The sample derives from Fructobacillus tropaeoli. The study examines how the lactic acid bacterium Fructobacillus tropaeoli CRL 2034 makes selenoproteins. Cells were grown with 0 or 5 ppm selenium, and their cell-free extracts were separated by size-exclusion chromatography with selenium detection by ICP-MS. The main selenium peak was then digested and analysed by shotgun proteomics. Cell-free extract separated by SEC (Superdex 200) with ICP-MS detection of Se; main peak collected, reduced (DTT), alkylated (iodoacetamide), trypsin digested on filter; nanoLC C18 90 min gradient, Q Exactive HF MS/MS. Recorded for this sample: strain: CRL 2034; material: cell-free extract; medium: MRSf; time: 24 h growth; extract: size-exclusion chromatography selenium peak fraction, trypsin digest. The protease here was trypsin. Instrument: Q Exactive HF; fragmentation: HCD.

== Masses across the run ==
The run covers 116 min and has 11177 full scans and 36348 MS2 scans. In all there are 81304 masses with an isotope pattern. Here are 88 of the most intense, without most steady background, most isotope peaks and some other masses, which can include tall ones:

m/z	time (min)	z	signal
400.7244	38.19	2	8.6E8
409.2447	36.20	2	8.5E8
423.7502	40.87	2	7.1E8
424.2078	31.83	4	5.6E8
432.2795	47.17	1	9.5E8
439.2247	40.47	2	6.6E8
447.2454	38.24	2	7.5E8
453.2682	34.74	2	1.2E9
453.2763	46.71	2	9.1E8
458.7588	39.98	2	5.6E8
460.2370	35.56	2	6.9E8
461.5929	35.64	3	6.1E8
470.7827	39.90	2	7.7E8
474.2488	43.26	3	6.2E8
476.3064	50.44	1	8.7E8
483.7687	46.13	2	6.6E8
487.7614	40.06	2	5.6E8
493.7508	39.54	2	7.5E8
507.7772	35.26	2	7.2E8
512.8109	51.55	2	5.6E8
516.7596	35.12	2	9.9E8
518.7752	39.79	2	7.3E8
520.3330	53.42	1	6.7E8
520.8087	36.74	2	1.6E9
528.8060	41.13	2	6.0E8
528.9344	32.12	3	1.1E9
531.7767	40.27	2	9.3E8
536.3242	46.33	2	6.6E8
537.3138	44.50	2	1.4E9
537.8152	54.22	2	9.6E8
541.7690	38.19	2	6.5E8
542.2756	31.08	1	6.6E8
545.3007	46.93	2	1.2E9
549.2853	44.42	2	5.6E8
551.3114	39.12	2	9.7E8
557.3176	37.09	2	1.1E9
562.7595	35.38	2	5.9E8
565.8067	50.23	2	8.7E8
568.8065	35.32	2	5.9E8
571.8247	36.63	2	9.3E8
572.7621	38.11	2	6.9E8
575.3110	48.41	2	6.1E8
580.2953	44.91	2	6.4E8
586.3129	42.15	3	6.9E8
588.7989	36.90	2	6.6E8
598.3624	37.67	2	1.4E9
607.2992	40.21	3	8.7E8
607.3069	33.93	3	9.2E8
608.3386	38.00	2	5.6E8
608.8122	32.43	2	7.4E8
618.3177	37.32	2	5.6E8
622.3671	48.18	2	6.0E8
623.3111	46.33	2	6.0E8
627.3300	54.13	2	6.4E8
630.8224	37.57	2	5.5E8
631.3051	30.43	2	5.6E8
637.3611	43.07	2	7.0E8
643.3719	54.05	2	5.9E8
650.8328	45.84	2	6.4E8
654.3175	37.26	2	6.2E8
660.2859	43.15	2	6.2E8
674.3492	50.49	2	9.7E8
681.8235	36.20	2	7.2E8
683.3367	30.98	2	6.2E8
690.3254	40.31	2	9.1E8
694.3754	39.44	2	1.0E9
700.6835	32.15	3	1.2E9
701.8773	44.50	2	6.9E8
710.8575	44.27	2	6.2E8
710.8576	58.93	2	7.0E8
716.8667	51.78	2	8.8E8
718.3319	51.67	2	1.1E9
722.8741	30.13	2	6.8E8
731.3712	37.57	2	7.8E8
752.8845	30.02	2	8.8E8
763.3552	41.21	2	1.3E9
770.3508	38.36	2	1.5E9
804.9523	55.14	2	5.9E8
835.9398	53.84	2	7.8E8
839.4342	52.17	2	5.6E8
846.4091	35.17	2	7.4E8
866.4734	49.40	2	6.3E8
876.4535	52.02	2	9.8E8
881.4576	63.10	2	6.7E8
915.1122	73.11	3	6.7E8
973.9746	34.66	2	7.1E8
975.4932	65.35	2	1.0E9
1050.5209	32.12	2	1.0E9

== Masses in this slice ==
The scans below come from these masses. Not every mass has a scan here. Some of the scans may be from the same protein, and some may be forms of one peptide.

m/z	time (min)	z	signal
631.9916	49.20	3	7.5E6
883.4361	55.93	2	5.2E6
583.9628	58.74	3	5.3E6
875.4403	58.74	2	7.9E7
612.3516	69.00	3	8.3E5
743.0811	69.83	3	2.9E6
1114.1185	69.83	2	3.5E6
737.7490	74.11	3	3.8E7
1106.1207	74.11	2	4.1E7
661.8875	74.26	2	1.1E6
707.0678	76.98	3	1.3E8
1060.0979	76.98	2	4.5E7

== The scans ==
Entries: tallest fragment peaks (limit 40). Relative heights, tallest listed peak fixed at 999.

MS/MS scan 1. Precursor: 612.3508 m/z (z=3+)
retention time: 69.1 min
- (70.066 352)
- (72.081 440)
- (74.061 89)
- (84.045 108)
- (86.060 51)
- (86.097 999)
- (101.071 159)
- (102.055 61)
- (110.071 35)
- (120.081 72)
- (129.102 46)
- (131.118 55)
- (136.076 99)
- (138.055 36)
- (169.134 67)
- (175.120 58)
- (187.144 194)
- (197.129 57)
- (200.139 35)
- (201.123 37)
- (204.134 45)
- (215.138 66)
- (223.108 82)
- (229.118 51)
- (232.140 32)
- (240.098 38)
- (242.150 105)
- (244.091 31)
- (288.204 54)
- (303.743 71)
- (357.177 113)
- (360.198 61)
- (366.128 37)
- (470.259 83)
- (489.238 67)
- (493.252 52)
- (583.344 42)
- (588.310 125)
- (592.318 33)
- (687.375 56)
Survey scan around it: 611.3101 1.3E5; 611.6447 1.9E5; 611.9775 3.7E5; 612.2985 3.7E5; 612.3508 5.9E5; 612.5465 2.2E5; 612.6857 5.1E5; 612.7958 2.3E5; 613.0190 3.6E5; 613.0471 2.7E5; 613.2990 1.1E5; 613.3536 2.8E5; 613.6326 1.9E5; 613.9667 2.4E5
Fragment ions: 175.120: y1; 232.140: y2; 360.198: y3; 489.238: y4; 588.310: y5; 687.375: y6; 242.150: b2; 357.177: b3; 470.259: b4; 583.344: b5; 169.134: internal-PV-CO; 197.129: internal-PV; 201.123: internal-DI-CO; 229.118: internal-DI; 244.091: internal-QD; 70.066: immonium P; 72.081: immonium V; 84.045: immonium E-H2O; 86.097: immonium L/I; 101.071: immonium Q; 102.055: immonium E
Putative peptide: IQDILPVLQQVVEQGR
Estimated probability: 99%

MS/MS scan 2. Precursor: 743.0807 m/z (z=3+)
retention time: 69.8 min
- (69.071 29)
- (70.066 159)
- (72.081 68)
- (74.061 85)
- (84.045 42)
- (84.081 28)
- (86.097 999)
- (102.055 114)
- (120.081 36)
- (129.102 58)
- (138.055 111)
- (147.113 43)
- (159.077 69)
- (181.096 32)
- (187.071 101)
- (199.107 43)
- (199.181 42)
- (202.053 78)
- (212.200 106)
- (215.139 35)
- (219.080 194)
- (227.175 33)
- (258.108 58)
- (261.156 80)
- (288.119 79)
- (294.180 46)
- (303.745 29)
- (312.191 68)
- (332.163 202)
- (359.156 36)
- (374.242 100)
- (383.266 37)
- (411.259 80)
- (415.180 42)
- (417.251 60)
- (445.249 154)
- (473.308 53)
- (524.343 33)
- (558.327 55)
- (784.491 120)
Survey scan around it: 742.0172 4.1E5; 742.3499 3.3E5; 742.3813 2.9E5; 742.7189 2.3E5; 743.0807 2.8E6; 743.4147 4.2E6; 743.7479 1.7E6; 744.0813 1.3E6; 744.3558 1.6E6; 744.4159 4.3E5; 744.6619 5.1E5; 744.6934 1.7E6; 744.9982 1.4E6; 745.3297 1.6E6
Fragment ions: 147.113: y1; 74.061: y1²⁺; 261.156: y2; 374.242: y3; 473.308: y4; 784.491: y7; 219.080: b2; 332.163: b3; 445.249: b4; 558.327: b5; 129.102: y1-H2O; 417.251: a4; 159.077: internal-TG; 181.096: internal-PT-H2O; 187.071: internal-AD; 199.107: internal-PT; 199.181: internal-LI-CO; 215.139: internal-IT; 227.175: internal-LI; 258.108: internal-GEA; 288.119: internal-TGE; 294.180: internal-LPT-H2O; 312.191: internal-LPT; 359.156: internal-TGEA; 411.259: internal-PTLV; 415.180: internal-IADD; 524.343: internal-PTLVL; 70.066: immonium P; 72.081: immonium V; 84.045: immonium E-H2O; 84.081: immonium K-NH3; 86.097: immonium L/I; 102.055: immonium E
Putative peptide: AM(ox)LIIADDITGEALPTLVLNK
Estimated probability: 90%

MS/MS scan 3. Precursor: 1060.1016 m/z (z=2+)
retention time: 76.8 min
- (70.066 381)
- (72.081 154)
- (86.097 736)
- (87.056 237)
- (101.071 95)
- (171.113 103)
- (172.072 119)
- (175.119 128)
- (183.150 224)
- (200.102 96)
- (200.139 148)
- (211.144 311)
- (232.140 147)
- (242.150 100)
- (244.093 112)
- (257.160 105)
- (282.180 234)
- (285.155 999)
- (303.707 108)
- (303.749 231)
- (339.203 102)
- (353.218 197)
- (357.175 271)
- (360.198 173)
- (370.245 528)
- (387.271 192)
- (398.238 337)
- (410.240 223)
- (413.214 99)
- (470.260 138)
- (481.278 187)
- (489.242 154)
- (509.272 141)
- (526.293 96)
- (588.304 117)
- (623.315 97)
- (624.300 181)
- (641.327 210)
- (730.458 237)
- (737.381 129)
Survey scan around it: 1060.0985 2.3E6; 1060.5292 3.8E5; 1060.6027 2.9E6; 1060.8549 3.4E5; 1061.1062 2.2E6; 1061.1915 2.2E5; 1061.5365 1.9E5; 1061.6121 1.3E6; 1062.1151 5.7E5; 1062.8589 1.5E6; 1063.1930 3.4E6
Relative to scan 1, the neutral mass is about 284.16 Da heavier. Shared peaks include that scan's y1, y2, y3, y4 and y5. Moved by the same mass: that scan's b3 to 641.327 (b6 here).
Fragment ions: 175.119: y1; 232.140: y2; 360.198: y3; 489.242: y4; 588.304: y5; 171.113: b2; 285.155: b3; 398.238: b4; 526.293: b5; 641.327: b6; 509.272: b5-NH3; 623.315: b6-H2O; 624.300: b6-NH3; 737.381: b7-NH3; 257.160: a3; 370.245: a4; 172.072: internal-GN; 183.150: internal-LP-CO; 211.144: internal-LP; 242.150: internal-IQ; 244.093: internal-QD; 357.175: internal-IQD; 413.214: internal-GNIQ; 470.260: internal-IQDI; 70.066: immonium P; 72.081: immonium V; 86.097: immonium L/I; 87.056: immonium N; 101.071: immonium Q
Putative peptide: IGNIQDILPVLQQVVEQGR
Estimated probability: 99%

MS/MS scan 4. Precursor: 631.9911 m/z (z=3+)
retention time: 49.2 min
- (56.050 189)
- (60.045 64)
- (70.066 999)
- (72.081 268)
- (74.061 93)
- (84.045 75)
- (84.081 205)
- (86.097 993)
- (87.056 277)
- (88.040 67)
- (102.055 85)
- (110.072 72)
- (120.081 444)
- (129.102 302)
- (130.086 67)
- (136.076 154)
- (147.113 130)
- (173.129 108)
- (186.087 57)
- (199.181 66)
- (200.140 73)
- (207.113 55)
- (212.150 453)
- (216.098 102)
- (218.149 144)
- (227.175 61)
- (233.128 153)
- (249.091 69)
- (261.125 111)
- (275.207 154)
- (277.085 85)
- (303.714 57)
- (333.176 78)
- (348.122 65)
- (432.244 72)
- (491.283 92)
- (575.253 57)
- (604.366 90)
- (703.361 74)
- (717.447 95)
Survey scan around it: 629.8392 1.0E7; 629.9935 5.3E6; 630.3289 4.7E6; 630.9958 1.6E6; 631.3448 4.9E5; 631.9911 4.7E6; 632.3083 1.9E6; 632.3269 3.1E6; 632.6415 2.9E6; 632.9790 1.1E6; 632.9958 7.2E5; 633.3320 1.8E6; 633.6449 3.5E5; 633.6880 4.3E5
Fragment ions: 147.113: y1; 74.061: y1²⁺; 275.207: y2; 491.283: y4; 604.366: y5; 717.447: y6; 277.085: b2; 348.122: b3; 575.253: b5; 129.102: y1-H2O; 130.086: y1-NH3; 249.091: a2; 186.087: internal-AN; 199.181: internal-IL-CO; 227.175: internal-IL; 233.128: internal-PY-CO; 261.125: internal-PY; 70.066: immonium P; 84.045: immonium E-H2O; 84.081: immonium K-NH3; 86.097: immonium L/I; 87.056: immonium N; 88.040: immonium D; 102.055: immonium E; 136.076: immonium Y
Putative peptide: M(ox)EANLDNPYILITDKK
Estimated probability: 99%

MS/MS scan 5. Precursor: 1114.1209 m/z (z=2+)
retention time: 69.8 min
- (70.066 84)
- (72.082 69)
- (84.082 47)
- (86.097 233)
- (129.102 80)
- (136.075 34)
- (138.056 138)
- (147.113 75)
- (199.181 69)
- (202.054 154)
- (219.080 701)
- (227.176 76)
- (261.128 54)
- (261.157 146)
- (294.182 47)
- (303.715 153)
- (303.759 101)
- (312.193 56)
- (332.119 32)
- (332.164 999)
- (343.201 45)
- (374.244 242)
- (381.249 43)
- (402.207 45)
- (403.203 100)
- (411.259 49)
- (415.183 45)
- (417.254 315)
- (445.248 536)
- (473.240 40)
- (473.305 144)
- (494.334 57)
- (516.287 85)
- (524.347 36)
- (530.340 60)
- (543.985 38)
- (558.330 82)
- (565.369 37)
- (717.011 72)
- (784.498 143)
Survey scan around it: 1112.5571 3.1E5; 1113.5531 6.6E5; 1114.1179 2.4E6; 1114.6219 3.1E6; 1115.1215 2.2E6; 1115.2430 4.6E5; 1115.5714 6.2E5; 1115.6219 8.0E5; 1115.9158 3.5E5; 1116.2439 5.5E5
The same neutral mass as scan 2, at another charge and at about the same time. The peaks in common include that scan's b3, b4, b5, y1, y2, y3, y4 and y7.
Fragment ions: 147.113: y1; 261.157: y2; 374.244: y3; 473.305: y4; 784.498: y7; 219.080: b2; 332.164: b3; 445.248: b4; 558.330: b5; 129.102: y1-H2O; 381.249: b4-CH4SO; 494.334: b5-CH4SO; 565.369: b6-CH4SO; 417.254: a4; 530.340: a5; 199.181: internal-LI-CO; 227.176: internal-LI; 261.128: internal-M(ox)L; 294.182: internal-LPT-H2O; 312.193: internal-LPT; 411.259: internal-PTLV; 415.183: internal-IADD; 524.347: internal-PTLVL; 70.066: immonium P; 72.082: immonium V; 84.082: immonium K-NH3; 86.097: immonium L/I
Putative peptide: AM(ox)LIIADDITGEALPTLVLNK
Estimated probability: 90%

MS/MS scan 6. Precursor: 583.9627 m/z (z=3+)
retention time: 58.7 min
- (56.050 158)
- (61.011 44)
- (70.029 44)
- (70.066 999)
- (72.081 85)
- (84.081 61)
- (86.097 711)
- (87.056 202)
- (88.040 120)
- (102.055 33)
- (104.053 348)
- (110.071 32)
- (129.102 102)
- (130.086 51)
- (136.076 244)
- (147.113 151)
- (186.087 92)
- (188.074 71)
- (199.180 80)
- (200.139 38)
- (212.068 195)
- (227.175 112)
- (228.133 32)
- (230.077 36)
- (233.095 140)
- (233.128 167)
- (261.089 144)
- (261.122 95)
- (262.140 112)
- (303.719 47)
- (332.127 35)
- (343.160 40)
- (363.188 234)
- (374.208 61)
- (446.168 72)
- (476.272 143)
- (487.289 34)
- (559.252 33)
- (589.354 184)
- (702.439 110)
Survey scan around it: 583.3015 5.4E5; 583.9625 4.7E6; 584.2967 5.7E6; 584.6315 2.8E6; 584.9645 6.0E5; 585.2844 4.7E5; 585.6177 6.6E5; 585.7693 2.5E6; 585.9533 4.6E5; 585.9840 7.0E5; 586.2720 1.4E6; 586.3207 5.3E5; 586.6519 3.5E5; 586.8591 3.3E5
Fragment ions: 147.113: y1; 262.140: y2; 363.188: y3; 476.272: y4; 589.354: y5; 702.439: y6; 261.089: b2; 332.127: b3; 446.168: b4; 559.252: b5; 129.102: y1-H2O; 130.086: y1-NH3; 233.095: a2; 186.087: internal-AN; 199.180: internal-IL-CO; 200.139: internal-NL-CO; 227.175: internal-IL; 228.133: internal-NL; 230.077: internal-DN; 233.128: internal-PY-CO; 261.122: internal-PY; 343.160: internal-NLD; 374.208: internal-PYI; 487.289: internal-PYIL; 70.066: immonium P; 84.081: immonium K-NH3; 86.097: immonium L/I; 87.056: immonium N; 88.040: immonium D; 102.055: immonium E; 104.053: immonium M; 136.076: immonium Y
Putative peptide: MEANLDNPYILITDK
Estimated probability: 99%

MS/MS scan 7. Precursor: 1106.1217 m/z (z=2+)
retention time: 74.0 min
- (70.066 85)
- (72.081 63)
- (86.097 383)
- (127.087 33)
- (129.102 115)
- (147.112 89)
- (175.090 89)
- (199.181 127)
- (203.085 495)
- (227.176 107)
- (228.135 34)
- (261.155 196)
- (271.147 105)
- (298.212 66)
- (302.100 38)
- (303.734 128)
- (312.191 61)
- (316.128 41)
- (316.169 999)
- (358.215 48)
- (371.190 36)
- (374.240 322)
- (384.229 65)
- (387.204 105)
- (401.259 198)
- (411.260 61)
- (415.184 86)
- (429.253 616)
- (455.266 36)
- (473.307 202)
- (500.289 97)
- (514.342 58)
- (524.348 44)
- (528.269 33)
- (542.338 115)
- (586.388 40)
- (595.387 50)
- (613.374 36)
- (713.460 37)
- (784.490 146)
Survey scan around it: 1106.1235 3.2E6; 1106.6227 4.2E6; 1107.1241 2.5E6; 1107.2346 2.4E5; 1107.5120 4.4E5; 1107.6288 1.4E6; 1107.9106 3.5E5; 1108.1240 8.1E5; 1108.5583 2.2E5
Relative to scan 2, this peptide measures about 15.99 Da lighter. The peaks in common include scan 2's y1, y2, y3, y4 and y7. Shifted by that mass: that scan's b2 to 203.085, b3 to 316.169, b4 to 429.253, b5 to 542.338.
Fragment ions: 147.112: y1; 261.155: y2; 374.240: y3; 473.307: y4; 586.388: y5; 784.490: y7; 203.085: b2; 316.169: b3; 429.253: b4; 542.338: b5; 613.374: b6; 129.102: y1-H2O; 175.090: a2; 401.259: a4; 514.342: a5; 199.181: internal-LI-CO; 227.176: internal-LI; 228.135: internal-LN; 298.212: internal-IIA; 302.100: internal-ADD; 312.191: internal-LPT; 358.215: internal-MLI; 371.190: internal-GEAL; 411.260: internal-PTLV; 415.184: internal-IADD; 70.066: immonium P; 72.081: immonium V; 86.097: immonium L/I
Putative peptide: AMLIIADDITGEALPTLVLNK
Estimated probability: 99%

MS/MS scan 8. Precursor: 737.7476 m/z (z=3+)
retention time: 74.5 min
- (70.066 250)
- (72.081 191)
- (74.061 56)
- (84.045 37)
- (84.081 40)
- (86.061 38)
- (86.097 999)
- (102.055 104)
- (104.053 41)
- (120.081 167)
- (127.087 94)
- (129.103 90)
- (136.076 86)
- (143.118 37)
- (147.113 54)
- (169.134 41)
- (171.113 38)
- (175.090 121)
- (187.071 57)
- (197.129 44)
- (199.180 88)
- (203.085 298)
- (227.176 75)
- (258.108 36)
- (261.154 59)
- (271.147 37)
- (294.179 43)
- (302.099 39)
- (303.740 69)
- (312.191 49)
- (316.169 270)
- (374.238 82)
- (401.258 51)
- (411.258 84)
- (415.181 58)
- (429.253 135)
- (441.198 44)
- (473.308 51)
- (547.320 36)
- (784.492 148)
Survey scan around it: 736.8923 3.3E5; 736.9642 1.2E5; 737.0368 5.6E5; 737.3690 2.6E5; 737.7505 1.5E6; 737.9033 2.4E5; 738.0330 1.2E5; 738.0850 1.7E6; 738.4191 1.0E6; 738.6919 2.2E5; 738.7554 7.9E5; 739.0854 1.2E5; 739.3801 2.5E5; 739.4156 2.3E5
The same neutral mass as scan 7, at another charge and at about the same time. Shared peaks include that scan's b2, b3, b4, y1, y2, y3, y4 and y7.
Fragment ions: 147.113: y1; 74.061: y1²⁺; 261.154: y2; 374.238: y3; 473.308: y4; 784.492: y7; 203.085: b2; 316.169: b3; 429.253: b4; 129.103: y1-H2O; 175.090: a2; 401.258: a4; 187.071: internal-AD; 199.180: internal-LI-CO; 227.176: internal-LI; 258.108: internal-GEA; 294.179: internal-LPT-H2O; 302.099: internal-ADD; 312.191: internal-LPT; 411.258: internal-PTLV; 415.181: internal-IADD; 70.066: immonium P; 72.081: immonium V; 84.045: immonium E-H2O; 84.081: immonium K-NH3; 86.097: immonium L/I; 102.055: immonium E; 104.053: immonium M
Putative peptide: AMLIIADDITGEALPTLVLNK
Estimated probability: 90%

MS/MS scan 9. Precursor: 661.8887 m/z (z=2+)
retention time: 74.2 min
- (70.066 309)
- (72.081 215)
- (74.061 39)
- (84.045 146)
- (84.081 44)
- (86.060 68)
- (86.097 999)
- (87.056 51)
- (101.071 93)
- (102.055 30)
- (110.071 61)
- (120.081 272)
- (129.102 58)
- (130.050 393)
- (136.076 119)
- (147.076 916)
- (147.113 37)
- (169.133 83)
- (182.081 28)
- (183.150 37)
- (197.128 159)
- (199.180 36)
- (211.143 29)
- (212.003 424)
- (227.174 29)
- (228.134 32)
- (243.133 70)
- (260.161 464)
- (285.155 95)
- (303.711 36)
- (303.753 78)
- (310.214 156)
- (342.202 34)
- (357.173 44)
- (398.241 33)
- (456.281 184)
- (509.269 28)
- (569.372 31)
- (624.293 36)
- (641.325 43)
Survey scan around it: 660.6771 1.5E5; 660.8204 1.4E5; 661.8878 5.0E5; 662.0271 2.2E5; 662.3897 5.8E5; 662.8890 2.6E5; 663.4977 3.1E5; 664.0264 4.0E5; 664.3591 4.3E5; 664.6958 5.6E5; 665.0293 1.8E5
Relative to scan 3, the neutral mass is about 796.43 Da lighter. Shared peaks include that scan's b3, b4 and b6.
Fragment ions: 147.076: y1; 260.161: y2; 456.281: y4; 285.155: b3; 398.241: b4; 641.325: b6; 130.050: y1-NH3; 243.133: y2-NH3; 342.202: y3-NH3; 509.269: b5-NH3; 624.293: b6-NH3; 169.133: internal-PV-CO; 183.150: internal-LP-CO; 197.128: internal-PV; 199.180: internal-IL-CO; 211.143: internal-LP; 227.174: internal-IL; 228.134: internal-NI; 310.214: internal-LPV; 70.066: immonium P; 72.081: immonium V; 84.045: immonium Q-NH3; 86.097: immonium L/I; 87.056: immonium N; 101.071: immonium Q
Putative peptide: IGNIQDILPVLQ
Estimated probability: 99%

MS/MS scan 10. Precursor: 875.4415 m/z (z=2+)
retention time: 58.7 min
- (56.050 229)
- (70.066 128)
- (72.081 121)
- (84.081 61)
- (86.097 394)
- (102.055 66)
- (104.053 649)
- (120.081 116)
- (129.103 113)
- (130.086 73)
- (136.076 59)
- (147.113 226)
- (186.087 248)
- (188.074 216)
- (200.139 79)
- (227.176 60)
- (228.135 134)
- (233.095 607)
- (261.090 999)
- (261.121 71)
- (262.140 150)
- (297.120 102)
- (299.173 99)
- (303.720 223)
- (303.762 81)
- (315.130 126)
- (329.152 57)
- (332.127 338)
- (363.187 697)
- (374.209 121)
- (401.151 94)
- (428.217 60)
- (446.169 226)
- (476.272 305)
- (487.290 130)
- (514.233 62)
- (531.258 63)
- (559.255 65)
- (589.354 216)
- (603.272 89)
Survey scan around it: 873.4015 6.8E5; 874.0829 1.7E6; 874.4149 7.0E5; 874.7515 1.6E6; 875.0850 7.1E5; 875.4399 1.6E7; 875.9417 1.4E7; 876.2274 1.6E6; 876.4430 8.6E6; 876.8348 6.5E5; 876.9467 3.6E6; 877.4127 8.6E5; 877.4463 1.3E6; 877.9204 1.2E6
Same neutral mass as scan 6, at another charge and at about the same time. The peaks in common include scan 6's b3, b4, b5, y1, y2, y3, y4 and y5.
Fragment ions: 147.113: y1; 262.140: y2; 363.187: y3; 476.272: y4; 589.354: y5; 261.090: b2; 332.127: b3; 446.169: b4; 559.255: b5; 129.103: y1-H2O; 130.086: y1-NH3; 233.095: a2; 531.258: a5; 186.087: internal-AN; 200.139: internal-NL-CO; 227.176: internal-IL; 228.135: internal-NL; 261.121: internal-PY; 297.120: internal-EAN-H2O; 299.173: internal-ANL; 315.130: internal-EAN; 374.209: internal-PYI; 428.217: internal-EANL; 487.290: internal-PYIL; 70.066: immonium P; 84.081: immonium K-NH3; 86.097: immonium L/I; 102.055: immonium E; 104.053: immonium M; 136.076: immonium Y
Putative peptide: MEANLDNPYILITDK
Estimated probability: 99%

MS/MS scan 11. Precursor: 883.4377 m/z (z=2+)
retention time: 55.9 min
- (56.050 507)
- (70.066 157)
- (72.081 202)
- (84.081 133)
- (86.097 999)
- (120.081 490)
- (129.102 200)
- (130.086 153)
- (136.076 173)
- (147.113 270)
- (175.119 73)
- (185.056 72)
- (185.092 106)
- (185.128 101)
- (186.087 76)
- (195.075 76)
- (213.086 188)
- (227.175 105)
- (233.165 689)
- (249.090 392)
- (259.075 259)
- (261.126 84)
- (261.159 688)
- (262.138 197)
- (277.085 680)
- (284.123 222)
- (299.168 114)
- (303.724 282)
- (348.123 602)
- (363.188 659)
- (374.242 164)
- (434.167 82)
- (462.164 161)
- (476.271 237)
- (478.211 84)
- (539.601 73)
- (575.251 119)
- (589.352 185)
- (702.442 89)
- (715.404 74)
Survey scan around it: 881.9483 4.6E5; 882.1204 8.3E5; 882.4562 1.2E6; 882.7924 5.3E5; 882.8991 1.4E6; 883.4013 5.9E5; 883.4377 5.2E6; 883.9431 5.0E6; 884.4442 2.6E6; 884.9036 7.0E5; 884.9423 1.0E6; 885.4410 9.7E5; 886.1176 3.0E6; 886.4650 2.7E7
Relative to scan 10, the neutral mass is about 15.99 Da heavier. The peaks in common include scan 10's y1, y2, y3, y4 and y5. Moved by the same mass: scan 10's b2 to 277.085, b3 to 348.123, b4 to 462.164, b5 to 575.251.
Fragment ions: 147.113: y1; 262.138: y2; 363.188: y3; 476.271: y4; 589.352: y5; 702.442: y6; 277.085: b2; 348.123: b3; 462.164: b4; 575.251: b5; 129.102: y1-H2O; 130.086: y1-NH3; 213.086: b2-CH4SO; 259.075: b2-H2O; 284.123: b3-CH4SO; 249.090: a2; 186.087: internal-AN; 227.175: internal-IL; 70.066: immonium P; 84.081: immonium K-NH3; 86.097: immonium L/I; 136.076: immonium Y
Putative peptide: M(ox)EANLDNPYILITDK
Estimated probability: 99%

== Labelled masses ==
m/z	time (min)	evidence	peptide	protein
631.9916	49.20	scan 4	M(ox)EANLDNPYILITDKK	groEL
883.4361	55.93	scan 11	M(ox)EANLDNPYILITDK	groEL
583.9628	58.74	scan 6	MEANLDNPYILITDK	groEL
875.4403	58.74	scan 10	MEANLDNPYILITDK	groEL
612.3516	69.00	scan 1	IQDILPVLQQVVEQGR	groEL
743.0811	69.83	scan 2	AM(ox)LIIADDITGEALPTLVLNK	groEL
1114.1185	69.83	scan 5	AM(ox)LIIADDITGEALPTLVLNK	groEL
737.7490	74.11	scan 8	AMLIIADDITGEALPTLVLNK	groEL
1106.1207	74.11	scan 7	AMLIIADDITGEALPTLVLNK	groEL
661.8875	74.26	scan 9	IGNIQDILPVLQ	groEL
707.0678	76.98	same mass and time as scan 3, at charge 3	IGNIQDILPVLQQVVEQGR	groEL
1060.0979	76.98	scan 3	IGNIQDILPVLQQVVEQGR	groEL

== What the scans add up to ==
- Scans 1, 2, 3, 4, 5, 6, 7, 8, 9, 10 and 11: 6 peptides of Chaperonin GroEL (groEL, A0A3F3GZF0). These scans cover residues 209-264 of its 540 residues.